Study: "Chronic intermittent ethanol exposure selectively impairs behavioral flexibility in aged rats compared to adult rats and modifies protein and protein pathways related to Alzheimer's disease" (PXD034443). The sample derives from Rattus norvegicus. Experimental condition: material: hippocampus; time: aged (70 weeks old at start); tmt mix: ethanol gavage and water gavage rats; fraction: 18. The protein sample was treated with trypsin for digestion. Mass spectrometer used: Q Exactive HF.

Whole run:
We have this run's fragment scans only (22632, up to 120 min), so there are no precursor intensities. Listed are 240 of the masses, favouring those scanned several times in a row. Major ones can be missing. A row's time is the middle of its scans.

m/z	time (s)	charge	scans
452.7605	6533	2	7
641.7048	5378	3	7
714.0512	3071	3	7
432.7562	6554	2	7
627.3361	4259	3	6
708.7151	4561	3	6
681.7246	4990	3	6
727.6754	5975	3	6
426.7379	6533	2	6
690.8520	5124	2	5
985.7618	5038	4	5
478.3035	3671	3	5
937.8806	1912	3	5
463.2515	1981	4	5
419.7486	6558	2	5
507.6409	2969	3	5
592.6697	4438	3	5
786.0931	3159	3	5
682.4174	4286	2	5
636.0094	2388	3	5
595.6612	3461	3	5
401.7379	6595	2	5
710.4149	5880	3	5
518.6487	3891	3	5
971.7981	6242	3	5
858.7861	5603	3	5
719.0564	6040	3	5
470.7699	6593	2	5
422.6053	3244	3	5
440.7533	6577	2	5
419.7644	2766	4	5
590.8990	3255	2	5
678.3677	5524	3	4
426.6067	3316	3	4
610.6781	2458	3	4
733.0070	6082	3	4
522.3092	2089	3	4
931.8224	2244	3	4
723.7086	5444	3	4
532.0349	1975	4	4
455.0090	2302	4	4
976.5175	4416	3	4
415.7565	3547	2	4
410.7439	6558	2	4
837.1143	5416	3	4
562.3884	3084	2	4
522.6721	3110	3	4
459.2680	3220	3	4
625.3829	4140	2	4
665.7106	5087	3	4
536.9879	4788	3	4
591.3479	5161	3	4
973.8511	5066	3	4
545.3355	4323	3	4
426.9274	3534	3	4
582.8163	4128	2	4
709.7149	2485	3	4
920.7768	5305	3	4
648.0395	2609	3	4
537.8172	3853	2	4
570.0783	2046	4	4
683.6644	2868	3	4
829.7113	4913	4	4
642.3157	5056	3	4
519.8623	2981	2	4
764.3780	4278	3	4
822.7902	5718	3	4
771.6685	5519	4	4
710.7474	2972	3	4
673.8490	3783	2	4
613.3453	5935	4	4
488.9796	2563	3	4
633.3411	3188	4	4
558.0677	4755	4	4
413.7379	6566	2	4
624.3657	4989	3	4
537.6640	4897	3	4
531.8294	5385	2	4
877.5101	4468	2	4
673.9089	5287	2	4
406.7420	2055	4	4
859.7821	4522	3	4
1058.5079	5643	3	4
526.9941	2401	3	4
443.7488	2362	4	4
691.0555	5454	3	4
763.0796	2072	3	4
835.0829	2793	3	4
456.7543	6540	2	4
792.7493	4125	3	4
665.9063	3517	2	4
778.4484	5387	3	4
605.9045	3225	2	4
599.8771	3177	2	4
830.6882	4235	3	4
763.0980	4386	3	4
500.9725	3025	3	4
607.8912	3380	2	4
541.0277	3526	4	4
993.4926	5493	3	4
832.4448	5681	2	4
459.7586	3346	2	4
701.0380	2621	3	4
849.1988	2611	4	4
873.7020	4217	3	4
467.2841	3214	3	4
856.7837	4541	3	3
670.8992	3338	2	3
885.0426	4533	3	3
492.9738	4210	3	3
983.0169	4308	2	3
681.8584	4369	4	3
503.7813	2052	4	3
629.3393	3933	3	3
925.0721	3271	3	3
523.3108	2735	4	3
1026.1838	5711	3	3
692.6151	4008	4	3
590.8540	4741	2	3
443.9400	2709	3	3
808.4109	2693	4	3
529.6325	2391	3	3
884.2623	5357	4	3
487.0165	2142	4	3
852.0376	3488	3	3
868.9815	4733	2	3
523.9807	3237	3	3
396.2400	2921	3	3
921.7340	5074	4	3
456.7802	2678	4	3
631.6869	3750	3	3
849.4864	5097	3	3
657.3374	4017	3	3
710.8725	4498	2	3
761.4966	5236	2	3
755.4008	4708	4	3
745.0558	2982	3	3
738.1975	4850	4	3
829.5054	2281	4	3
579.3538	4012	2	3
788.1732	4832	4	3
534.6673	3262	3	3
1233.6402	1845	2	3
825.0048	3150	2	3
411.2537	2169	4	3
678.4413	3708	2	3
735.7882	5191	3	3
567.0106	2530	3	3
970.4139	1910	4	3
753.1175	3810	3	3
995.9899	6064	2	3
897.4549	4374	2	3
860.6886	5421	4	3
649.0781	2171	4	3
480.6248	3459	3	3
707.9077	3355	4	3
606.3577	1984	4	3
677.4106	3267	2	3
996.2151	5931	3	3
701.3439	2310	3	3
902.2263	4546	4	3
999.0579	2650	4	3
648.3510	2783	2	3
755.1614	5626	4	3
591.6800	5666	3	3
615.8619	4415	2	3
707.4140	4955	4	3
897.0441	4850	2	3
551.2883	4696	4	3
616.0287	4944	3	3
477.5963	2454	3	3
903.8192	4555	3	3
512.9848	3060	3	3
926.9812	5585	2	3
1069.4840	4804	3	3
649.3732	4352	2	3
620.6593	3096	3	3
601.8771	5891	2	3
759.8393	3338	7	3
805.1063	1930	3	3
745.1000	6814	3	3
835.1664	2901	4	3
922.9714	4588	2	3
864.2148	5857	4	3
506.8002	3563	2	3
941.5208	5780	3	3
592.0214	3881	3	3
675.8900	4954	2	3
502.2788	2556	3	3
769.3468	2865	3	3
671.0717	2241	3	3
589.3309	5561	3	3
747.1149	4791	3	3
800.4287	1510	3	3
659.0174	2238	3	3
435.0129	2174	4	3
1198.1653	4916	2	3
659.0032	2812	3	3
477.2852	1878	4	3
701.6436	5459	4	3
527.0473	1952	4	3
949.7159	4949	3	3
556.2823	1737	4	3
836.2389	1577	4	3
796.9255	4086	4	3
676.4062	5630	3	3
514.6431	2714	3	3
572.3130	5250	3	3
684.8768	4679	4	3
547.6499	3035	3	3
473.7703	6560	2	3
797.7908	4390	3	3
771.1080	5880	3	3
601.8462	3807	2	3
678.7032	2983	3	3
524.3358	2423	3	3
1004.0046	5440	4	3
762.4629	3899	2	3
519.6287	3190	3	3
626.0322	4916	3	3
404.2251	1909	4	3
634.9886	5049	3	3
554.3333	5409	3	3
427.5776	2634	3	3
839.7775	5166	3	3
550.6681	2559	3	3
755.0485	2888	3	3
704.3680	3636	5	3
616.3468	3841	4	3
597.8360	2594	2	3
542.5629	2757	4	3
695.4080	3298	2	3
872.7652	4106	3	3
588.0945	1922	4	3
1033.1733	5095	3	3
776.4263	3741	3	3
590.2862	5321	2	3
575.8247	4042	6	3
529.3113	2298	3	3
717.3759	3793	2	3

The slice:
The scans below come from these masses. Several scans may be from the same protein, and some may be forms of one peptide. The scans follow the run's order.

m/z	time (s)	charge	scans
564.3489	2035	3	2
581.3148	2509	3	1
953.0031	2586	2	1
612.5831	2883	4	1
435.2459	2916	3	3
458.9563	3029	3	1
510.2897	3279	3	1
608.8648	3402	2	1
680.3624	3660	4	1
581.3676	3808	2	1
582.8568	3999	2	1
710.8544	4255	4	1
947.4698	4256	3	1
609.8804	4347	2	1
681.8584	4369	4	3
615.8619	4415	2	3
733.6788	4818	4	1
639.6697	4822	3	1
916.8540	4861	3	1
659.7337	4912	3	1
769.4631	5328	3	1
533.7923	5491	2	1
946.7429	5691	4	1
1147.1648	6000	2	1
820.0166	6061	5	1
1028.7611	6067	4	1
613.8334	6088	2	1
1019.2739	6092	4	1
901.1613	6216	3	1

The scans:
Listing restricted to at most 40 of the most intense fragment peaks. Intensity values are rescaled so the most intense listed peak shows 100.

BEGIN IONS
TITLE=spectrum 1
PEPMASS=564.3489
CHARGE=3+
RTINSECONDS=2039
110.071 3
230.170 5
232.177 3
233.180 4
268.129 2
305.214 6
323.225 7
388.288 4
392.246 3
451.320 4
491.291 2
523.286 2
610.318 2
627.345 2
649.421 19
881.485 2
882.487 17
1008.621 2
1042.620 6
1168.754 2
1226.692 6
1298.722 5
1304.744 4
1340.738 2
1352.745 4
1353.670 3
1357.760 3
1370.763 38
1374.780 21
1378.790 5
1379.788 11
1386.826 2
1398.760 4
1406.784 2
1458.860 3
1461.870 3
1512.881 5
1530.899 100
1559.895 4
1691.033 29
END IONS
Ion assignments: 451.320 [y1 +K(tmtpro)], 649.421 [y3 +PT], 1168.754 [y5 +SK(tmtpro)], 392.246 [b1 +(tmtpro)-S], 523.286 [b2 +M], 610.318 [b3 +S], 1042.620 [b4 +K(tmtpro)], 1691.033 [precursor], 305.214 [intact tag]
Likeliest peptide: (tmtpro)-SMSK(tmtpro)PTK(tmtpro)
Chance of being right: 75%
Source protein: NADH-ubiquinone oxidoreductase chain 5 (Mt-nd5, P11661), if the peptide is right

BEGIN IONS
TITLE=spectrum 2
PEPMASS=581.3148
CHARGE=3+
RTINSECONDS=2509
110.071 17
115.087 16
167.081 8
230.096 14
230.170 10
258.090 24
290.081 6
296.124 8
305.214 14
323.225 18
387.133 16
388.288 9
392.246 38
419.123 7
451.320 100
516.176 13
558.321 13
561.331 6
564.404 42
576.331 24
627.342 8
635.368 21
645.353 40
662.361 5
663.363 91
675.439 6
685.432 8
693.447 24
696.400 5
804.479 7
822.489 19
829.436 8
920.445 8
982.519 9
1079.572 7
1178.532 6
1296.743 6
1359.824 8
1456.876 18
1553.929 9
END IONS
Ion assignments: 451.320 [y1 +K(tmtpro)], 564.404 [y2 +I], 693.447 [y3 +E], 822.489 [y4 +E], 982.519 [y5 +C(cam)], 1079.572 [y6 +P], 392.246 [b1 +(tmtpro)-S], 576.331 [b3 +PS], 663.363 [b4 +S], 920.445 [b6 +PC(cam)], 1178.532 [b8 +EE], 675.439 [y3-18], 804.479 [y4-18], 558.321 [b3-18], 645.353 [b4-18], 635.368 [a4], 230.096 [internal PC(cam)-28], 258.090 [internal PC(cam)], 290.081 [internal C(cam)E], 387.133 [internal PC(cam)E], 419.123 [internal C(cam)EE], 516.176 [internal PC(cam)EE], 305.214 [intact tag]
Likeliest peptide: (tmtpro)-SPSSPC(cam)EEIK(tmtpro)
Chance of being right: 99%
Source protein: Phytanoyl-CoA hydroxylase-interacting protein-like (Phyhipl, Q6AYN4)

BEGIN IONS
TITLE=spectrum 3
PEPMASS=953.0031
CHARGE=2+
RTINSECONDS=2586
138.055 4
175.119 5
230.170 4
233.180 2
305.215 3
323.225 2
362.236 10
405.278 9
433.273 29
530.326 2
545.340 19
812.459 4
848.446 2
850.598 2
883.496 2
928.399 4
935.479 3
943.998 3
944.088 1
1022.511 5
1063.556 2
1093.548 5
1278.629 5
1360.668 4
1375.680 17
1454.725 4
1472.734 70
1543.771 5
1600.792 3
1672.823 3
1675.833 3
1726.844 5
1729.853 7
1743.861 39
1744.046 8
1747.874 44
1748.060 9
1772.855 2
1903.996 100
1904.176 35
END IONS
Ion assignments: 175.119 [y1 +R], 545.340 [y5], 848.446 [y8 +TSD], 935.479 [y9 +S], 1022.511 [y10 +S], 1093.548 [y11 +A], 1278.629 [y13 +GQ], 1375.680 [y14 +P], 1472.734 [y15 +P], 1543.771 [y16 +A], 362.236 [b1 +(tmtpro)-G], 433.273 [b2 +A], 530.326 [b3 +P], 812.459 [b6 +PGQ], 883.496 [b7 +A], 1360.668 [b12], 1454.725 [y15-18], 405.278 [a2], 943.998 [precursor-18(2+)], 305.215 [intact tag]
Likeliest peptide: (tmtpro)-GAPPGQASSTSDLSGIR
Chance of being right: 99%
Source protein: GDP-D-glucose phosphorylase 1 (Gdpgp1, A0A8I5Y6P3)

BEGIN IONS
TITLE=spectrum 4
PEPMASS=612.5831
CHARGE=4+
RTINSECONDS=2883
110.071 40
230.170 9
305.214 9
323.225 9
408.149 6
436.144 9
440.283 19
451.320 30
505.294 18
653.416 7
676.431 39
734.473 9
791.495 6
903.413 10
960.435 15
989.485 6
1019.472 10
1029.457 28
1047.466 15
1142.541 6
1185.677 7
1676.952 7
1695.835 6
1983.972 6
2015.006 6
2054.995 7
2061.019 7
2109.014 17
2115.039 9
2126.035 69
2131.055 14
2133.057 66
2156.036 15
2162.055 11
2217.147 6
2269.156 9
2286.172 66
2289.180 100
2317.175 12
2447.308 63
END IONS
Ion assignments: 451.320 [y1 +K(tmtpro)], 653.416 [y3 +TT], 1185.677 [b5], 1695.835 [b9], 734.473 [y4-18], 2447.308 [precursor], 305.214 [intact tag]
Likeliest peptide: (tmtpro)-GEFK(tmtpro)DEEETVTTK(tmtpro) with a sodium ion in place of a proton (+21.982 Da) (unlocalised)
Chance of being right: 40%
Source protein: Clathrin interactor 1 (Clint1, A0A0G2JW94), if the peptide is right

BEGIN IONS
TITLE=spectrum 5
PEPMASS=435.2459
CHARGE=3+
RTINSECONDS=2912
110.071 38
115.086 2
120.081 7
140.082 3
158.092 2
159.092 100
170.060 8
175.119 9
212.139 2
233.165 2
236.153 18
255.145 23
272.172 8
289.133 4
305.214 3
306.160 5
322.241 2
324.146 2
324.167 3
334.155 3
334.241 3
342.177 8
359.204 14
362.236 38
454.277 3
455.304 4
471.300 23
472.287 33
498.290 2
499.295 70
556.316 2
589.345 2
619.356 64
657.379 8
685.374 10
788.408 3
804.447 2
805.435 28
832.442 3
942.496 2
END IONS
Ion assignments: 175.119 [y1 +R], 272.172 [y2 +P], 359.204 [y3 +S], 472.287 [y4 +L], 619.356 [y5 +F], 805.435 [y6 +W], 942.496 [y7 +H], 362.236 [b1 +(tmtpro)-G], 499.295 [b2 +H], 685.374 [b3 +W], 832.442 [b4 +F], 158.092 [y1-17], 255.145 [y2-17], 342.177 [y3-17], 454.277 [y4-18], 788.408 [y6-17], 334.241 [a1], 471.300 [a2], 657.379 [a3], 804.447 [a4], 306.160 [internal WF-28], 324.146 [internal HW], 334.155 [internal WF], 110.071 [imm. H], 120.081 [imm. F], 159.092 [imm. W], 305.214 [intact tag]
Likeliest peptide: (tmtpro)-GHWFLSPR
Chance of being right: 99%
Source protein: Phytanoyl-CoA hydroxylase-interacting protein-like (Phyhipl, Q6AYN4) (or a close relative)

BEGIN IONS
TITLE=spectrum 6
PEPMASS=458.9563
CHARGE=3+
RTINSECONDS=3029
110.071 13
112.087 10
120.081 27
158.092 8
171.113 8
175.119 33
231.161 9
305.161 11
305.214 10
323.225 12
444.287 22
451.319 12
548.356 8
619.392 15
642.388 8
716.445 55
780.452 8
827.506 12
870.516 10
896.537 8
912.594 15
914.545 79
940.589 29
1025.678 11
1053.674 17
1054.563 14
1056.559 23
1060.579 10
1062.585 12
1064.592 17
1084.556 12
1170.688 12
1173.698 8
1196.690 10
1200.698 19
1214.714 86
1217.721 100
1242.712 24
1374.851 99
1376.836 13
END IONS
Ion assignments: 175.119 [y1 +R], 548.356 [y4 +LLF], 619.392 [y5 +A], 716.445 [y6 +P], 914.545 [y8 +PT], 231.161 [b1(2+) +(tmtpro)-R], 827.506 [b5], 940.589 [b6 +L], 1053.674 [b7 +L], 158.092 [y1-17], 305.161 [y2-17], 896.537 [y8-18], 642.388 [b3-17], 912.594 [a6], 1025.678 [a7], 1374.851 [precursor], 112.087 [imm. R-17], 120.081 [imm. F], 305.214 [intact tag]
Likeliest peptide: (tmtpro)-RPTPALLFR
Chance of being right: 99%
Source protein: Protein phosphatase 1 regulatory subunit 1B (Ppp1r1b, Q6J4I0)

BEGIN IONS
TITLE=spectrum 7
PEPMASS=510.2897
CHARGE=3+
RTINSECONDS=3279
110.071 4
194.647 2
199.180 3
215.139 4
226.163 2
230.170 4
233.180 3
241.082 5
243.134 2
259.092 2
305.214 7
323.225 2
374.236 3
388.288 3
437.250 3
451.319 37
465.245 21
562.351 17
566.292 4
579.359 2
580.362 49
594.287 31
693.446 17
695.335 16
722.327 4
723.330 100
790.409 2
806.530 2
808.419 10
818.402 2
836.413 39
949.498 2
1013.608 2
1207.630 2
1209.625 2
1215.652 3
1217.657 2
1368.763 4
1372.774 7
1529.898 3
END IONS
Ion assignments: 451.319 [y1 +K(tmtpro)], 226.163 [y1(2+)], 580.362 [y2 +E], 693.446 [y3 +L], 806.530 [y4 +L], 465.245 [b1 +(tmtpro)-C(cam)], 594.287 [b2 +E], 723.330 [b3 +E], 836.413 [b4 +L], 949.498 [b5 +L], 562.351 [y2-18], 818.402 [b4-18], 437.250 [a1], 566.292 [a2], 695.335 [a3], 808.419 [a4], 215.139 [internal EL-28], 241.082 [internal EE-18], 243.134 [internal EL], 259.092 [internal EE], 305.214 [intact tag]
Likeliest peptide: (tmtpro)-C(cam)EELLEK(tmtpro)
Chance of being right: 90%
Could also be: (tmtpro)-C(cam)EELIEK(tmtpro) (confidence 10%)
Source protein: Core histone macro-H2A.1 (Macroh2a1, Q02874) (or a close relative)

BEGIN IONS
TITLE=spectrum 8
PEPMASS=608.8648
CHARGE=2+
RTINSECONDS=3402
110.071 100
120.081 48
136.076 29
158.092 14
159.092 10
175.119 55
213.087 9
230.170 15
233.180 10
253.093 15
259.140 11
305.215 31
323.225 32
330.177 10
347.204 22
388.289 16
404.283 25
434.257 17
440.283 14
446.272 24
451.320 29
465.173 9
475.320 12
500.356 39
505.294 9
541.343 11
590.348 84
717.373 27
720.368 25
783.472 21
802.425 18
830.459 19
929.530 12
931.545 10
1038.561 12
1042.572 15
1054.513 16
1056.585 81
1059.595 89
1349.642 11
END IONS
Ion assignments: 175.119 [y1 +R], 500.356 [y4 +LVL], 783.472 [y7 +APD], 434.257 [b1 +(tmtpro)-E], 505.294 [b2 +A], 717.373 [b4 +PD], 830.459 [b5 +L], 929.530 [b6 +V], 158.092 [y1-17], 305.215 [intact tag]
Likeliest peptide: (tmtpro)-EAPDLVLR
Chance of being right: 99%
Source protein: von Willebrand factor (rCG_29743, A6ILU7)

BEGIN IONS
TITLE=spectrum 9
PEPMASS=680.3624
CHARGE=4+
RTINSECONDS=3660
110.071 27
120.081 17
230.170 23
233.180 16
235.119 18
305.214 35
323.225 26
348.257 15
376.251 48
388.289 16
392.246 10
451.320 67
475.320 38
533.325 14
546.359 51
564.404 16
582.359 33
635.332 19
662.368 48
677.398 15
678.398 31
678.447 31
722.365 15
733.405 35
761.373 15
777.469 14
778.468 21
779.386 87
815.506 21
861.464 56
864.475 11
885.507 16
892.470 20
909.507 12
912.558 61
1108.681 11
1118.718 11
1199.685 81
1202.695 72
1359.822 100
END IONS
Ion assignments: 451.320 [y1 +K(tmtpro)], 564.404 [y2 +I], 678.447 [y3 +N], 815.506 [y4 +H], 912.558 [y5 +P], 1108.681 [y7 +PV], 392.246 [b1 +(tmtpro)-S], 635.332 [b3 +QD], 722.365 [b4 +S], 779.386 [b5 +G], 892.470 [b6 +I], 761.373 [b5-18], 864.475 [a6], 110.071 [imm. H], 305.214 [intact tag]
Likeliest peptide: (tmtpro)-SQDSGIAEM(ox)EELPVPHNIK(tmtpro)
Chance of being right: 99%
Source protein: Phytanoyl-CoA hydroxylase-interacting protein-like (Phyhipl, Q6AYN4)

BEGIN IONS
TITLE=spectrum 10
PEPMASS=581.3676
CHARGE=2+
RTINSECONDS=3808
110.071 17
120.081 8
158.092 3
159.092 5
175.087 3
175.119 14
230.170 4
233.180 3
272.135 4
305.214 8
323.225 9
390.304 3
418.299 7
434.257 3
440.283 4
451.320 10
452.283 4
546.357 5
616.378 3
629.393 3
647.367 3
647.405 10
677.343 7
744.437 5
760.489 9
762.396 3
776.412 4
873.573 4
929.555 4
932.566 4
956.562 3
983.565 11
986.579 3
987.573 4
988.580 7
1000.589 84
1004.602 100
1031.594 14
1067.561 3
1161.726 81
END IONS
Ion assignments: 175.119 [y1 +R], 616.378 [y5], 744.437 [y6 +Q], 418.299 [b1 +(tmtpro)-L], 546.357 [b2 +Q], 647.405 [b3 +T], 760.489 [b4 +I], 873.573 [b5 +L], 158.092 [y1-17], 272.135 [y2-17], 629.393 [b3-18], 390.304 [a1], 1161.726 [precursor], 305.214 [intact tag]
Likeliest peptide: (tmtpro)-LQTILNR
Chance of being right: 80%
Could also be: (tmtpro)-LQTLLNR (confidence 5%)
Source protein: Calpain-1 catalytic subunit (Capn1, P97571)

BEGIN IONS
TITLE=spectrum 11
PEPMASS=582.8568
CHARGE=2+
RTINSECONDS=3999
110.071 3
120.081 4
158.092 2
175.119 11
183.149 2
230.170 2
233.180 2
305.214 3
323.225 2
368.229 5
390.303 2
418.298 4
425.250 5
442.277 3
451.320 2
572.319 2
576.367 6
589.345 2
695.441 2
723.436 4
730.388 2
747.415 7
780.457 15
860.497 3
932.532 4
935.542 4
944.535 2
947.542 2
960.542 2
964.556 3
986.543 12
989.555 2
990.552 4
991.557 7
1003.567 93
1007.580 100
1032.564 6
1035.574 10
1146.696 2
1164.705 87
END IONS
Ion assignments: 175.119 [y1 +R], 442.277 [y4 +GPL], 589.345 [y5 +F], 747.415 [y7 +GT], 418.298 [b1 +(tmtpro)-L], 576.367 [b3 +GT], 723.436 [b4 +F], 780.457 [b5 +G], 158.092 [y1-17], 368.229 [y3-17], 425.250 [y4-17], 572.319 [y5-17], 730.388 [y7-17], 390.303 [a1], 695.441 [a4], 1164.705 [precursor], 120.081 [imm. F], 305.214 [intact tag]
Likeliest peptide: (tmtpro)-LGTFGPLR
Chance of being right: 99%
Source protein: Rho family-interacting cell polarization regulator 1 (Ripor1, Q4FZU8)

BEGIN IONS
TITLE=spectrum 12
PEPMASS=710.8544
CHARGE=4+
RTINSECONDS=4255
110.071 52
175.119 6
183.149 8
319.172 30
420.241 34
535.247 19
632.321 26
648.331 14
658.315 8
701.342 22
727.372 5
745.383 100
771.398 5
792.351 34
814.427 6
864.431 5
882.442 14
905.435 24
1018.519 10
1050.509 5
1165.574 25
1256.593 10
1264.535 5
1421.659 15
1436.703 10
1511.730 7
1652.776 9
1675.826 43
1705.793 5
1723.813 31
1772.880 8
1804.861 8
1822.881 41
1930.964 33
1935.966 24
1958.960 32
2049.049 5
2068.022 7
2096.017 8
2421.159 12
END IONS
Ion assignments: 175.119 [y1 +R], 319.172 [y3 +GS], 535.247 [y5 +TD], 648.331 [y6 +L], 745.383 [y7 +P], 882.442 [y8 +H], 1165.574 [y10 +PW], 1436.703 [y12 +RD], 1652.776 [y14 +TD], 1723.813 [y15 +A], 1822.881 [y16 +V], 1935.966 [y17 +L], 2049.049 [y18 +L], 2421.159 [y21 +PDC(cam)], 420.241 [b1 +(tmtpro)-D], 632.321 [b3 +PD], 792.351 [b4 +C(cam)], 905.435 [b5 +L], 1018.519 [b6 +L], 1675.826 [b12], 1772.880 [b13 +P], 1958.960 [b14 +W], 2096.017 [b15 +H], 727.372 [y7-18], 864.431 [y8-18], 1050.509 [y9-18], 1705.793 [y15-18], 1804.861 [y16-18], 1930.964 [a14], 2068.022 [a15], 110.071 [imm. H]
Likeliest peptide: (tmtpro)-DPDC(cam)LLVATDRDPWHPLTDGSR
Chance of being right: 99%
Source protein: Chronophin (Pdxp, Q8VD52)

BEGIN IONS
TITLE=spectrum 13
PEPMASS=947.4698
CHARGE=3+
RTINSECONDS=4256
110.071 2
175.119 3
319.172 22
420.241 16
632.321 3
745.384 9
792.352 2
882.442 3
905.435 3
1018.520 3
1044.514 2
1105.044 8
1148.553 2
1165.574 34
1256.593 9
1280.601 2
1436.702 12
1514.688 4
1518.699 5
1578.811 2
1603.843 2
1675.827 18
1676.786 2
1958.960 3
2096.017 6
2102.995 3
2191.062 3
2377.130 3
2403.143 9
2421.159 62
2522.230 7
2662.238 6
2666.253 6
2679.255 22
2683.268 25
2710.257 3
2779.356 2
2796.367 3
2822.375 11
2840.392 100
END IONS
The same neutral mass as scan 12, in a different charge state and at about the same time. Shared peaks include that scan's b15, y1, y3, y7, y8, y10, y12 and y21.
Ion assignments: 175.119 [y1 +R], 319.172 [y3 +GS], 745.384 [y7], 882.442 [y8 +H], 1165.574 [y10 +PW], 1280.601 [y11 +D], 1436.702 [y12 +R], 1105.044 [y19(2+)], 2421.159 [y21 +PD], 420.241 [b1 +(tmtpro)-D], 632.321 [b3 +PD], 792.352 [b4 +C(cam)], 905.435 [b5 +L], 1018.520 [b6 +L], 1675.827 [b12], 1958.960 [b14 +PW], 2096.017 [b15 +H], 2522.230 [b19], 1148.553 [y10-17], 2191.062 [y19-18], 2403.143 [y21-18], 2840.392 [precursor], 110.071 [imm. H]
Likeliest peptide: (tmtpro)-DPDC(cam)LLVATDRDPWHPLTDGSR
Chance of being right: 99%
Source protein: Chronophin (Pdxp, Q8VD52)

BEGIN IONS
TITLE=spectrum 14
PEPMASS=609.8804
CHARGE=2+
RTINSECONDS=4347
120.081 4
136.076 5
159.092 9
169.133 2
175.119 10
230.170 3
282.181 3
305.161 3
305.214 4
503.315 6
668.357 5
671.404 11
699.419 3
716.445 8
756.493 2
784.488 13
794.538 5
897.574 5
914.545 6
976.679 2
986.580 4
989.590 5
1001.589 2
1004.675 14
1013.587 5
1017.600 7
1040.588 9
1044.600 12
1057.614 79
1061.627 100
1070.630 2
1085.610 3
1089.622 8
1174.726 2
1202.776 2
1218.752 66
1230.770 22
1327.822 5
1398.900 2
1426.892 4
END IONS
Relative to scan 6, the neutral mass is about 156.10 Da lighter. Shared peaks include scan 6's y1 and y6. Shifted by that mass: that scan's b5 to 671.404 (b4 here), b6 to 784.488 (b5 here), b7 to 897.574 (b6 here).
Ion assignments: 175.119 [y1 +R], 716.445 [y6], 503.315 [b2 +(tmtpro)-PT], 671.404 [b4 +PA], 784.488 [b5 +L], 897.574 [b6 +L], 305.161 [y2-17], 699.419 [y6-17], 756.493 [a5], 1218.752 [precursor], 120.081 [imm. F], 305.214 [intact tag]
Likeliest peptide: (tmtpro)-PTPALLFR
Chance of being right: 85%
Source protein: Protein phosphatase 1 regulatory subunit 1B (Ppp1r1b, Q6J4I0)

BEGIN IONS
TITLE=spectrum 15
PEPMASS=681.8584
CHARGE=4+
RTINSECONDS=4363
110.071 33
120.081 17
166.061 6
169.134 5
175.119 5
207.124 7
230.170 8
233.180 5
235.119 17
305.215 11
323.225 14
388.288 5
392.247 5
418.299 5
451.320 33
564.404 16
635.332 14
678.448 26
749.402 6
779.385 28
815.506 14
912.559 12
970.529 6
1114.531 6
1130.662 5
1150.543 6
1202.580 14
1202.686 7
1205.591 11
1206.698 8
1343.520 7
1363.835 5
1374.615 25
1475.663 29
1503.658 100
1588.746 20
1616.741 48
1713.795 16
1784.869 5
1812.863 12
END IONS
Relative to scan 9, the neutral mass is about 5.98 Da heavier. The peaks in common include scan 9's b1, b3, b5, y1, y2, y3, y4 and y5.
Ion assignments: 451.320 [y1 +K(tmtpro)], 564.404 [y2 +I], 678.448 [y3 +N], 815.506 [y4 +H], 912.559 [y5 +P], 392.247 [b1 +(tmtpro)-S], 635.332 [b3 +QD], 779.385 [b5 +SG], 1114.531 [b8 +IAE(na)], 1374.615 [b10 +ME], 1503.658 [b11 +E], 1616.741 [b12 +L], 1713.795 [b13 +P], 1812.863 [b14 +V], 1475.663 [a11], 1588.746 [a12], 1784.869 [a14], 207.124 [internal PH-28], 235.119 [internal PH], 110.071 [imm. H], 305.215 [intact tag]
Likeliest peptide: (tmtpro)-SQDSGIAEMEELPVPHNIK(tmtpro) plus a sodium ion in place of a proton (+21.982 Da), site not determined
Chance of being right: 90%
Source protein: Phytanoyl-CoA hydroxylase-interacting protein-like (Phyhipl, Q6AYN4)

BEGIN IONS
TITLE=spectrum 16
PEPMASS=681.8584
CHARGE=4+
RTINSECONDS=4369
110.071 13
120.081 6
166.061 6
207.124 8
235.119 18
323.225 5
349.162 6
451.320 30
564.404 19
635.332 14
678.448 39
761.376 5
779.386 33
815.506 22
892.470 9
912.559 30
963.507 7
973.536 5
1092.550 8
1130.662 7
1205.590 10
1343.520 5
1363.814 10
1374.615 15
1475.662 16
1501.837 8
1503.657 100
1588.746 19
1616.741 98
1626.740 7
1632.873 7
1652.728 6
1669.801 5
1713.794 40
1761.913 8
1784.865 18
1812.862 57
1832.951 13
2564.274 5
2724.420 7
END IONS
Same precursor as scan 15 and at about the same time. A modification may sit on another residue here, which would move the fragments between the two sites. The peaks in common include scan 15's b12, b13, b14, y1, y2, y3, y4 and y5.
Ion assignments: 451.320 [y1 +K(tmtpro)], 564.404 [y2 +I], 678.448 [y3 +N], 815.506 [y4 +H], 912.559 [y5 +P], 1501.837 [y10], 1632.873 [y11 +M], 1761.913 [y12 +E], 1832.951 [y13 +A], 635.332 [b3 +(tmtpro)-SQD], 779.386 [b5 +SG], 892.470 [b6 +I], 963.507 [b7 +A], 1092.550 [b8 +E], 1503.657 [b11 +MEE(na)], 1616.741 [b12 +L], 1713.794 [b13 +P], 1812.862 [b14 +V], 761.376 [b5-18], 1205.590 [b9-18], 1475.662 [a11], 1588.746 [a12], 1784.865 [a14], 2724.420 [precursor], 207.124 [internal PH-28], 235.119 [internal PH], 349.162 [internal PHN], 110.071 [imm. H]
Likeliest peptide: (tmtpro)-SQDSGIAEMEELPVPHNIK(tmtpro) with a sodium ion in place of a proton (+21.982 Da); the site is not settled
Chance of being right: 90%
Source protein: Phytanoyl-CoA hydroxylase-interacting protein-like (Phyhipl, Q6AYN4)

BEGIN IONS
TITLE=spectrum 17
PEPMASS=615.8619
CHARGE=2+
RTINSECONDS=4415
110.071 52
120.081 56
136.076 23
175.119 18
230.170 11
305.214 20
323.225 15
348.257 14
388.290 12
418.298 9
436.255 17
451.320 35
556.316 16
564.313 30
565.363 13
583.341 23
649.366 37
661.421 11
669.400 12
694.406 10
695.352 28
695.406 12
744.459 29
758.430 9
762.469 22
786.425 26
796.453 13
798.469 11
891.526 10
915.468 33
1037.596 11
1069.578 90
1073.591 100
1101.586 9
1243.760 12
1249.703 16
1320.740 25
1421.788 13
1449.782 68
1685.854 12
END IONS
Ion assignments: 175.119 [y1 +R], 695.406 [b3 +(tmtpro)-NYL], 796.453 [b4 +T], 564.313 [b2-18], 891.526 [b5-18], 120.081 [imm. F], 136.076 [imm. Y], 305.214 [intact tag]
Likeliest peptide: (tmtpro)-NYLTIFR
Chance of being right: 95%
Source protein: Calpain-1 catalytic subunit (Capn1, P97571)

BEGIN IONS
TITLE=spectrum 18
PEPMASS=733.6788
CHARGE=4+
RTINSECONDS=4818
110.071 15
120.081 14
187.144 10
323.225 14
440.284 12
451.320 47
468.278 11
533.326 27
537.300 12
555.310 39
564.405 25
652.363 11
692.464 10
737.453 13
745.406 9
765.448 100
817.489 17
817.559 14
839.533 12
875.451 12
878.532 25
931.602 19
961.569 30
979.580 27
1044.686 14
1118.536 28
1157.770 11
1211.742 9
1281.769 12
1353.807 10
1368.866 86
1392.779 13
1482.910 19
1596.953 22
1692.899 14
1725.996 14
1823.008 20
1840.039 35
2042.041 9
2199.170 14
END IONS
Ion assignments: 817.559 [y4], 931.602 [y5 +N], 1044.686 [y6 +I], 1157.770 [y7 +L], 1368.866 [y9 +PN], 1482.910 [y10 +N], 1596.953 [y11 +N], 1725.996 [y12 +E], 1840.039 [y13 +N], 468.278 [b1 +(tmtpro)-Y], 555.310 [b2 +S], 652.363 [b3 +P], 765.448 [b4 +L], 878.532 [b5 +I], 979.580 [b6 +T], 1823.008 [y13-17], 537.300 [b2-18], 961.569 [b6-18], 440.284 [a1], 737.453 [a4]
Likeliest peptide: (tmtpro)-YSPLITINENNPNLINPIK(tmtpro)R
Chance of being right: 99%
Source protein: NADH-ubiquinone oxidoreductase chain 5 (Mt-nd5, P11661)

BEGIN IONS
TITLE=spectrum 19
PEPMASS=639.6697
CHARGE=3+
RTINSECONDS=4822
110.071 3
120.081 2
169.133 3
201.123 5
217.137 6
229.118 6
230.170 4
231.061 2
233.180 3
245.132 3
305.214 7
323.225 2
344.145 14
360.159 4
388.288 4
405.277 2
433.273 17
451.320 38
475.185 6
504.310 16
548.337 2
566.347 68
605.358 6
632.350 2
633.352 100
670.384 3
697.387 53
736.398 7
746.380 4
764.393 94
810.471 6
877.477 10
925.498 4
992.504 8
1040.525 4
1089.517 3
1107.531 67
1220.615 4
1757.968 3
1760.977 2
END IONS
Ion assignments: 451.320 [y1 +K(tmtpro)], 566.347 [y2 +D], 697.387 [y3 +M], 810.471 [y4 +L], 925.498 [y5 +D], 1040.525 [y6 +D], 433.273 [b1 +(tmtpro)-Q], 504.310 [b2 +A], 633.352 [b3 +E], 764.393 [b4 +M], 877.477 [b5 +L], 992.504 [b6 +D], 1107.531 [b7 +D], 1220.615 [b8 +L], 548.337 [y2-18], 746.380 [b4-18], 1089.517 [b7-18], 405.277 [a1], 605.358 [a3], 736.398 [a4], 201.123 [internal LD-28], 217.137 [internal ML-28], 229.118 [internal LD], 231.061 [internal DD], 245.132 [internal ML], 344.145 [internal LDD], 360.159 [internal MLD], 475.185 [internal MLDD], 305.214 [intact tag]
Likeliest peptide: (tmtpro)-QAEMLDDLMDK(tmtpro)
Chance of being right: 99%
Source protein: Adenylate kinase 2, mitochondrial (Ak2, P29410)

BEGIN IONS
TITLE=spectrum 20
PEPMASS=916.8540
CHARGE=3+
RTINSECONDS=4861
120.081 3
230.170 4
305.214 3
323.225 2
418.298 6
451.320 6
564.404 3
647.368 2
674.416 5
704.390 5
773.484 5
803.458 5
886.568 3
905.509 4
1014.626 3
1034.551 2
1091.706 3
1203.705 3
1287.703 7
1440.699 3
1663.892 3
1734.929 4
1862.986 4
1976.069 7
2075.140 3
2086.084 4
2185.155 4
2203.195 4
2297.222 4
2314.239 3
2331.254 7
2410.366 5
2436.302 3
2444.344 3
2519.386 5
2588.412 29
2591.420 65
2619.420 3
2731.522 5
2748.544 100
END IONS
Ion assignments: 451.320 [y1 +K(tmtpro)], 564.404 [y2 +L], 1203.705 [y7], 1663.892 [y11], 1734.929 [y12 +A], 1862.986 [y13 +Q], 1976.069 [y14 +L], 2075.140 [y15 +V], 2203.195 [y16 +Q], 2331.254 [y17 +Q], 418.298 [b1 +(tmtpro)-L], 674.416 [b3 +QQ], 773.484 [b4 +V], 886.568 [b5 +L], 1014.626 [b6 +Q], 2086.084 [b15], 2185.155 [b16 +V], 2314.239 [y17-17], 2748.544 [precursor], 305.214 [intact tag]
Likeliest peptide: (tmtpro)-LQQVLQAGC(cam)SRPWQEVLK(tmtpro)
Chance of being right: 99%
Source protein: Angiotensin-converting enzyme (Ace, P47820)

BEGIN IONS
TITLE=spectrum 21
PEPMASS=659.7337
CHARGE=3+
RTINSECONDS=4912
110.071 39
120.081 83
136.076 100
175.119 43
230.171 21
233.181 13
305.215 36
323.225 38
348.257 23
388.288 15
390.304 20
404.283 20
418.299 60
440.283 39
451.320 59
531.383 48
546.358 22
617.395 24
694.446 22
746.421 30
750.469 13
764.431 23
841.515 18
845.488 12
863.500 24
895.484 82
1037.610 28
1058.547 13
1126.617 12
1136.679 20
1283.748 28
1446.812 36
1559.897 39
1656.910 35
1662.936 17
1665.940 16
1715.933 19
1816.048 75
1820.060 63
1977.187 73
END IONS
Ion assignments: 175.119 [y1 +R], 1037.610 [y6], 1136.679 [y7 +V], 1283.748 [y8 +F], 1446.812 [y9 +Y], 1559.897 [y10 +I], 418.299 [b1 +(tmtpro)-I], 531.383 [b2 +I], 694.446 [b3 +Y], 841.515 [b4 +F], 390.304 [a1], 1977.187 [precursor], 120.081 [imm. F], 136.076 [imm. Y], 305.215 [intact tag]
Likeliest peptide: (tmtpro)-IIYFVTMTK(tmtpro)PR
Chance of being right: 99%
Source protein: NADH-ubiquinone oxidoreductase chain 5 (Mt-nd5, P11661)

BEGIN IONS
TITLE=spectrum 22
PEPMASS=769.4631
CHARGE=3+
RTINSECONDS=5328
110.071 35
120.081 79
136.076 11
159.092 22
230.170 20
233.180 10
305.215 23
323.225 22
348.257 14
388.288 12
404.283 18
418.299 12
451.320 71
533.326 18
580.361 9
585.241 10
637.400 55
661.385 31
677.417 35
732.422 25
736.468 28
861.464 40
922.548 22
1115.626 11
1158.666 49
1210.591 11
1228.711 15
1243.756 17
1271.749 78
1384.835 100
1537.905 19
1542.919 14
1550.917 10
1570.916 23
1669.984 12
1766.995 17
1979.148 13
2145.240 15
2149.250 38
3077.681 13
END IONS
Ion assignments: 451.320 [y1 +K(tmtpro)], 637.400 [y2 +W], 736.468 [y3 +V], 922.548 [y4 +W], 1158.666 [b4], 1271.749 [b5 +L], 1384.835 [b6 +L], 1570.916 [b7 +W], 1669.984 [b8 +V], 1243.756 [a5], 1542.919 [a7], 136.076 [imm. Y], 159.092 [imm. W], 305.215 [intact tag]
Likeliest peptide: (tmtpro)-K(tmtpro)YEELLWVWK(tmtpro)
Chance of being right: 99%
Source protein: Angiotensin-converting enzyme (Ace, P47820)

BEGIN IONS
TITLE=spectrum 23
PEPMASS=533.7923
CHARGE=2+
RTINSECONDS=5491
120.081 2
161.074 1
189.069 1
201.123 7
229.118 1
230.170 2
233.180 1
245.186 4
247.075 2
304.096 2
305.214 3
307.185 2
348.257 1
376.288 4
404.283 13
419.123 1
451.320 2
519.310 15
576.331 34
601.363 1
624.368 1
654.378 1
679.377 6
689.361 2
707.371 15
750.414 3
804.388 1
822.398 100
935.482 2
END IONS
Ion assignments: 245.186 [y2 +IL], 404.283 [b1 +(tmtpro)-V], 519.310 [b2 +D], 576.331 [b3 +G], 707.371 [b4 +M], 822.398 [b5 +D], 935.482 [b6 +I], 689.361 [b4-18], 804.388 [b5-18], 376.288 [a1], 679.377 [a4], 161.074 [internal GM-28], 189.069 [internal GM], 201.123 [internal DI-28], 229.118 [internal DI], 247.075 [internal MD], 304.096 [internal DGM], 419.123 [internal DGMD], 305.214 [intact tag]
Likeliest peptide: (tmtpro)-VDGMDIL
Chance of being right: 99%
Source protein: Pyruvate dehydrogenase E1 component subunit alpha, somatic form, mitochondrial (Pdha1, P26284)

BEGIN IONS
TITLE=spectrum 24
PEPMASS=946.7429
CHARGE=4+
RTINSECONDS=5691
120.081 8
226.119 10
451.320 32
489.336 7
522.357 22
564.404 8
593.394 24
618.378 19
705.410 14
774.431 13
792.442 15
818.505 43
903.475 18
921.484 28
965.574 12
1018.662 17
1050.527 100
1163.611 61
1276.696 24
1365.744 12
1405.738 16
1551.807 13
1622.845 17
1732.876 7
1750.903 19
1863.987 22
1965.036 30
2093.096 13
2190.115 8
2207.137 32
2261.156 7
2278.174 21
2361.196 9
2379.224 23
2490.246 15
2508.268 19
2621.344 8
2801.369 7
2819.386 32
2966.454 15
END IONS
Ion assignments: 451.320 [y1 +K(tmtpro)], 522.357 [y2 +A], 593.394 [y3 +A], 818.505 [y5 +PQ], 965.574 [y6 +F], 1365.744 [y9 +RED], 1551.807 [y11 +AD], 1622.845 [y12 +A], 1750.903 [y13 +Q], 1863.987 [y14 +L], 1965.036 [y15 +T], 2093.096 [y16 +Q], 2207.137 [y17 +N], 2278.174 [y18 +A], 2379.224 [y19 +T], 2508.268 [y20 +E], 2621.344 [y21 +L], 489.336 [b2 +(tmtpro)-AL], 618.378 [b3 +E], 705.410 [b4 +S], 792.442 [b5 +S], 921.484 [b6 +E], 1050.527 [b7 +E], 1163.611 [b8 +L], 1276.696 [b9 +L], 1405.738 [b10 +E], 2819.386 [b23], 2966.454 [b24 +F], 2190.115 [y17-17], 2261.156 [y18-17], 2361.196 [y19-18], 2490.246 [y20-18], 774.431 [b5-18], 903.475 [b6-18], 2801.369 [b23-18], 226.119 [internal PQ], 120.081 [imm. F]
Likeliest peptide: (tmtpro)-ALESSEELLETANQTLQAADREDFPQAAK(tmtpro)
Chance of being right: 99%
Source protein: Fibronectin type III and SPRY domain-containing protein 1 (Fsd1, A0A9K3Y875)

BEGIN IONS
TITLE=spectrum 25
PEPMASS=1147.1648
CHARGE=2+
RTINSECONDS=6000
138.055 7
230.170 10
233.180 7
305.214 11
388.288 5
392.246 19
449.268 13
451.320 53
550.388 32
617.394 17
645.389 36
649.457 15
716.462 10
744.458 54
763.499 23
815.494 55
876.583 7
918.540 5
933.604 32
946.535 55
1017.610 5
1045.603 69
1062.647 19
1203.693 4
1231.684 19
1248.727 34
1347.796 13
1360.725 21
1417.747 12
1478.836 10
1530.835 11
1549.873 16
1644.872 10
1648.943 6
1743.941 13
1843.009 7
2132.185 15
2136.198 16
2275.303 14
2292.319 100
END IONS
Ion assignments: 451.320 [y1 +K(tmtpro)], 550.388 [y2 +V], 649.457 [y3 +V], 763.499 [y4 +N], 876.583 [y5 +L], 933.604 [y6 +G], 1062.647 [y7 +E], 1248.727 [y8 +W], 1347.796 [y9 +V], 1478.836 [y10 +M], 1549.873 [y11 +A], 1648.943 [y12 +V], 392.246 [b1 +(tmtpro)-S], 449.268 [b2 +G], 645.389 [b4 +PV], 744.458 [b5 +V], 815.494 [b6 +A], 946.535 [b7 +M], 1045.603 [b8 +V], 1231.684 [b9 +W], 1360.725 [b10 +E], 1417.747 [b11 +G], 1530.835 [b12 +L], 1644.872 [b13 +N], 1743.941 [b14 +V], 1843.009 [b15 +V], 617.394 [a4], 716.462 [a5], 918.540 [a7], 1017.610 [a8], 1203.693 [a9], 305.214 [intact tag]
Likeliest peptide: (tmtpro)-SGPVVAMVWEGLNVVK(tmtpro)
Chance of being right: 99%
Source protein: Nucleoside diphosphate kinase B (Nme2, P19804) (or a close relative)

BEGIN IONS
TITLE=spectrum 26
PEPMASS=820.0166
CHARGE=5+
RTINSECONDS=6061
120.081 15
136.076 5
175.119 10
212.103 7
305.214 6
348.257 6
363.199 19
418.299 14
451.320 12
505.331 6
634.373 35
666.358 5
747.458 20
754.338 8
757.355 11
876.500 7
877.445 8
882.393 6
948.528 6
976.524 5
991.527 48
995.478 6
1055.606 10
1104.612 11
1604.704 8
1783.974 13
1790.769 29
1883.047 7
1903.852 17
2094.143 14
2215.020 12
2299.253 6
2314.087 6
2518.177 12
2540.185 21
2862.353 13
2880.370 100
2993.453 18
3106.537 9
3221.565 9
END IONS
Ion assignments: 175.119 [y1 +R], 363.199 [y3 +ST], 754.338 [y6 +EFD], 882.393 [y7 +Q], 995.478 [y8 +L], 1604.704 [y13], 1790.769 [y15 +GE], 1903.852 [y16 +I], 418.299 [b1 +(tmtpro)-L], 505.331 [b2 +S], 634.373 [b3 +E], 747.458 [b4 +L], 876.500 [b5 +E], 991.527 [b6 +D], 1104.612 [b7 +L], 1783.974 [b13], 1883.047 [b14 +V], 2094.143 [b16 +PN], 2862.353 [y25-17], 212.103 [internal PN], 666.358 [internal PSRPEV], 120.081 [imm. F], 305.214 [intact tag]
Likeliest peptide: (tmtpro)-LSELEDLLPSRPEVPNVIGETEEVELQEFDSTR plus a sodium ion in place of a proton (+21.982 Da), site not determined
Chance of being right: 90%
Source protein: DnaJ homolog subfamily A member 2 (Dnaja2, O35824)

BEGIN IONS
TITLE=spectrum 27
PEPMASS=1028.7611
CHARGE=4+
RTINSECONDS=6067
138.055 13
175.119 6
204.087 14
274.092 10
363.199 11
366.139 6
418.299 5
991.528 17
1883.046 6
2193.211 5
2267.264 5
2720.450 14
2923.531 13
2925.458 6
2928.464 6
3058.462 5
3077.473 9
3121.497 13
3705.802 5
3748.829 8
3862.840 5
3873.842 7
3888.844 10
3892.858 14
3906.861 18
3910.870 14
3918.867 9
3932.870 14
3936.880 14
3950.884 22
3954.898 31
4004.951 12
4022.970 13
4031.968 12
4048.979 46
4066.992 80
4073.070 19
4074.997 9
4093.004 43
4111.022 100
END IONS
Ion assignments: 175.119 [y1 +R], 363.199 [y3 +ST], 3121.497 [y27], 418.299 [b1 +(tmtpro)-L], 991.528 [b6], 1883.046 [b14], 2193.211 [b17 +PNV]
Likeliest peptide: (tmtpro)-LSELEDLLPSRPEVPNVIGETEEVELQEFDSTR with a calcium ion in place of two protons (+37.947 Da) (unlocalised)
Chance of being right: 40%
Source protein: DnaJ homolog subfamily A member 2 (Dnaja2, O35824), if the peptide is right

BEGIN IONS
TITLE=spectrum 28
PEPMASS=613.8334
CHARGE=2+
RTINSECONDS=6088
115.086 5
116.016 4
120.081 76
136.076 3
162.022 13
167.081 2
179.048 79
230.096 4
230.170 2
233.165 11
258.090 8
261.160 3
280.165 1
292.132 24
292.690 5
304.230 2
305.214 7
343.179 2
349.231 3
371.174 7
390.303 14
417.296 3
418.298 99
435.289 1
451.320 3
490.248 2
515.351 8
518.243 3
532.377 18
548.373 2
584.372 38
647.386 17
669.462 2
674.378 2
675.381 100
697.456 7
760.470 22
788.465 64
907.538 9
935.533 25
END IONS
Ion assignments: 179.048 [y1 +C(cam)], 292.132 [y2 +I], 418.298 [b1 +(tmtpro)-L], 515.351 [b2 +P], 675.381 [b3 +C(cam)], 788.465 [b4 +I], 935.533 [b5 +F], 390.303 [a1], 647.386 [a3], 760.470 [a4], 907.538 [a5], 230.096 [internal PC(cam)-28], 233.165 [internal IF-28], 258.090 [internal PC(cam)], 261.160 [internal IF], 371.174 [internal PC(cam)I], 518.243 [internal PC(cam)IF], 120.081 [imm. F], 305.214 [intact tag]
Likeliest peptide: (tmtpro)-LPC(cam)IFIC(cam)
Chance of being right: 98%
Source protein: Pyruvate dehydrogenase E1 component subunit alpha, somatic form, mitochondrial (Pdha1, P26284)

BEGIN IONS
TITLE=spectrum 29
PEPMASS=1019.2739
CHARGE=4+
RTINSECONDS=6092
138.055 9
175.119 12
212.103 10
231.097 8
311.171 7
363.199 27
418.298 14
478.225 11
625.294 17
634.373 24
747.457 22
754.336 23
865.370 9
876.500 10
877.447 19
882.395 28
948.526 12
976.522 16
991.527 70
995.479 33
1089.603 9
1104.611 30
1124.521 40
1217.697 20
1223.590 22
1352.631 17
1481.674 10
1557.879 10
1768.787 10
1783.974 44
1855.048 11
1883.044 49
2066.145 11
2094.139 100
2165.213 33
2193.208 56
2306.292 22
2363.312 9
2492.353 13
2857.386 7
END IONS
Relative to scan 26, the neutral mass is about 21.98 Da lighter. Recurring here: that scan's b13, b14, b16, y1, y3, y6, y7 and y8. Shifted by that mass: that scan's y15 to 1768.787.
Ion assignments: 175.119 [y1 +R], 363.199 [y3 +ST], 478.225 [y4 +D], 625.294 [y5 +F], 754.336 [y6 +E], 882.395 [y7 +Q], 995.479 [y8 +L], 1124.521 [y9 +E], 1223.590 [y10 +V], 1352.631 [y11 +E], 1481.674 [y12 +E], 1768.787 [y15 +GET], 2857.386 [y25], 418.298 [b1 +(tmtpro)-L], 634.373 [b3 +SE], 747.457 [b4 +L], 876.500 [b5 +E], 991.527 [b6 +D], 1104.611 [b7 +L], 1217.697 [b8 +L], 1557.879 [b11 +PSR], 1783.974 [b13 +PE], 1883.044 [b14 +V], 2094.139 [b16 +PN], 2193.208 [b17 +V], 2306.292 [b18 +I], 2363.312 [b19 +G], 2492.353 [b20 +E], 865.370 [y7-17], 1855.048 [a14], 2066.145 [a16], 2165.213 [a17], 212.103 [internal PN], 231.097 [internal ET], 311.171 [internal VPN]
Likeliest peptide: (tmtpro)-LSELEDLLPSRPEVPNVIGETEEVELQEFDSTR
Chance of being right: 99%
Source protein: DnaJ homolog subfamily A member 2 (Dnaja2, O35824)

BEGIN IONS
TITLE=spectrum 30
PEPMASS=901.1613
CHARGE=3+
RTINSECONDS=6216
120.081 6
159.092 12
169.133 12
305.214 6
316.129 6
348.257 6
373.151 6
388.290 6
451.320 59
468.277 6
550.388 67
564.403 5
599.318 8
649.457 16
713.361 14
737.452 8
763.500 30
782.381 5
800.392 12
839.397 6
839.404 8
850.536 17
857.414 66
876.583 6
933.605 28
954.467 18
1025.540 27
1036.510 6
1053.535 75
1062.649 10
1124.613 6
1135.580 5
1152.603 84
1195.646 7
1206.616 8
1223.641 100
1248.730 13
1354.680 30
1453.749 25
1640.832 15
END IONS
Compared with scan 25, this peptide measures about 408.15 Da heavier. Recurring here: that scan's y1, y2, y3, y4, y5, y6, y7 and y8. Moved by the same mass: scan 25's b1 to 800.392 (b4 here), b2 to 857.414 (b5 here), b4 to 1053.535 (b7 here), b5 to 1152.603 (b8 here), b6 to 1223.641 (b9 here).
Ion assignments: 451.320 [y1 +K(tmtpro)], 550.388 [y2 +V], 649.457 [y3 +V], 763.500 [y4 +N], 876.583 [y5 +L], 933.605 [y6 +G], 1062.649 [y7 +E], 1248.730 [y8 +W], 468.277 [b1 +(tmtpro)-Y], 599.318 [b2 +M], 713.361 [b3 +N], 800.392 [b4 +S], 857.414 [b5 +G], 954.467 [b6 +P], 1053.535 [b7 +V], 1152.603 [b8 +V], 1223.641 [b9 +A], 1354.680 [b10 +M], 1453.749 [b11 +V], 782.381 [b4-18], 839.404 [b5-18], 1036.510 [b7-17], 1135.580 [b8-17], 1206.616 [b9-17], 1025.540 [a7], 1124.613 [a8], 1195.646 [a9], 316.129 [internal WE], 373.151 [internal WEG], 159.092 [imm. W], 305.214 [intact tag]
Likeliest peptide: (tmtpro)-YMNSGPVVAMVWEGLNVVK(tmtpro)
Chance of being right: 99%
Source protein: Nucleoside diphosphate kinase B (Nme2, P19804)

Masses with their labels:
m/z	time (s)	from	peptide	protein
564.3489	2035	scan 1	(tmtpro)-SMSK(tmtpro)PTK(tmtpro) (uncertain)	Mt-nd5, if the peptide is right
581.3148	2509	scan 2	(tmtpro)-SPSSPC(cam)EEIK(tmtpro)	Phyhipl
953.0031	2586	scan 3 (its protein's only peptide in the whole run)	(tmtpro)-GAPPGQASSTSDLSGIR	Gdpgp1 (rests on one peptide)
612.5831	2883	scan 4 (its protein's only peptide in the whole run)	(tmtpro)-GEFK(tmtpro)DEEETVTTK(tmtpro) with a sodium ion in place of a proton (+21.982 Da); the site is not settled (only a guess)	Clint1, if the peptide is right (rests on one peptide)
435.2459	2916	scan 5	(tmtpro)-GHWFLSPR	Phyhipl (or a close relative)
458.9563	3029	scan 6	(tmtpro)-RPTPALLFR	Ppp1r1b
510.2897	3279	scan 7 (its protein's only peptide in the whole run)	(tmtpro)-C(cam)EELLEK(tmtpro)	Macroh2a1 (or a close relative) (rests on one peptide)
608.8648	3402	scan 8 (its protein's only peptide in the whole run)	(tmtpro)-EAPDLVLR	von Willebrand factor (A6ILU7) (rests on one peptide)
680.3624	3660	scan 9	(tmtpro)-SQDSGIAEM(ox)EELPVPHNIK(tmtpro)	Phyhipl
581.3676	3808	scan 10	(tmtpro)-LQTILNR (I or L uncertain)	Capn1
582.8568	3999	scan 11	(tmtpro)-LGTFGPLR	Ripor1
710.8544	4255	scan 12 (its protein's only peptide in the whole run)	(tmtpro)-DPDC(cam)LLVATDRDPWHPLTDGSR	Pdxp (rests on one peptide)
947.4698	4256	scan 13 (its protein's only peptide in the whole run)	(tmtpro)-DPDC(cam)LLVATDRDPWHPLTDGSR	Pdxp (rests on one peptide)
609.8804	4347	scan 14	(tmtpro)-PTPALLFR	Ppp1r1b
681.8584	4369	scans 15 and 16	(tmtpro)-SQDSGIAEMEELPVPHNIK(tmtpro) plus a sodium ion in place of a proton (+21.982 Da), site not determined	Phyhipl
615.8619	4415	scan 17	(tmtpro)-NYLTIFR	Capn1
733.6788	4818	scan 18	(tmtpro)-YSPLITINENNPNLINPIK(tmtpro)R	Mt-nd5
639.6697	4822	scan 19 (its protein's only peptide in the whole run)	(tmtpro)-QAEMLDDLMDK(tmtpro)	Ak2 (rests on one peptide)
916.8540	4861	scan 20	(tmtpro)-LQQVLQAGC(cam)SRPWQEVLK(tmtpro)	Ace
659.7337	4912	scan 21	(tmtpro)-IIYFVTMTK(tmtpro)PR	Mt-nd5
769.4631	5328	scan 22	(tmtpro)-K(tmtpro)YEELLWVWK(tmtpro)	Ace
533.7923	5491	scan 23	(tmtpro)-VDGMDIL	Pdha1
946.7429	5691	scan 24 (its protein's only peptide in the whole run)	(tmtpro)-ALESSEELLETANQTLQAADREDFPQAAK(tmtpro)	Fsd1 (rests on one peptide)
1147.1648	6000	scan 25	(tmtpro)-SGPVVAMVWEGLNVVK(tmtpro)	Nme2 (or a close relative)
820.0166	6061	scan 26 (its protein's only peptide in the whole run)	(tmtpro)-LSELEDLLPSRPEVPNVIGETEEVELQEFDSTR plus a sodium ion in place of a proton (+21.982 Da), site not determined	Dnaja2 (rests on one peptide)
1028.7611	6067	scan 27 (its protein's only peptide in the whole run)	(tmtpro)-LSELEDLLPSRPEVPNVIGETEEVELQEFDSTR plus a calcium ion in place of two protons (+37.947 Da), site not determined (only a guess)	Dnaja2, if the peptide is right (rests on one peptide)
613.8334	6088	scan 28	(tmtpro)-LPC(cam)IFIC(cam)	Pdha1
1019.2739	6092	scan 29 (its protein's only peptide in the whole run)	(tmtpro)-LSELEDLLPSRPEVPNVIGETEEVELQEFDSTR	Dnaja2 (rests on one peptide)
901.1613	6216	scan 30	(tmtpro)-YMNSGPVVAMVWEGLNVVK(tmtpro)	Nme2

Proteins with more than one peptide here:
- Scans 2, 5, 9, 15 and 16: 3 peptides of Phytanoyl-CoA hydroxylase-interacting protein-like (Phyhipl, Q6AYN4). These scans cover residues 12-21, 38-56 and 119-126 of its 375 residues. 1 of the peptides could also come from a close relative.
- Scans 6 and 14: 2 peptides of Protein phosphatase 1 regulatory subunit 1B (Ppp1r1b, Q6J4I0). These scans cover residues 32-40 of its 205 residues.
- Scans 10 and 17: 2 peptides of Calpain-1 catalytic subunit (Capn1, P97571). These scans cover residues 565-571 and 618-624 of its 713 residues.
- Scans 18 and 21: 2 peptides of NADH-ubiquinone oxidoreductase chain 5 (Mt-nd5, P11661). These scans cover residues 425-455 of its 609 residues. Scan 1 may belong here too.
- Scans 20 and 22: 2 peptides of Angiotensin-converting enzyme (Ace, P47820). These scans cover residues 575-592 and 785-794 of its 1313 residues.
- Scans 23 and 28: 2 peptides of Pyruvate dehydrogenase E1 component subunit alpha, somatic form, mitochondrial (Pdha1, P26284). These scans cover residues 216-222 and 254-260 of its 390 residues.
- Scans 25 and 30: 2 peptides of Nucleoside diphosphate kinase B (Nme2, P19804). These scans cover residues 67-85 of its 152 residues. 1 of the peptides could also come from a close relative.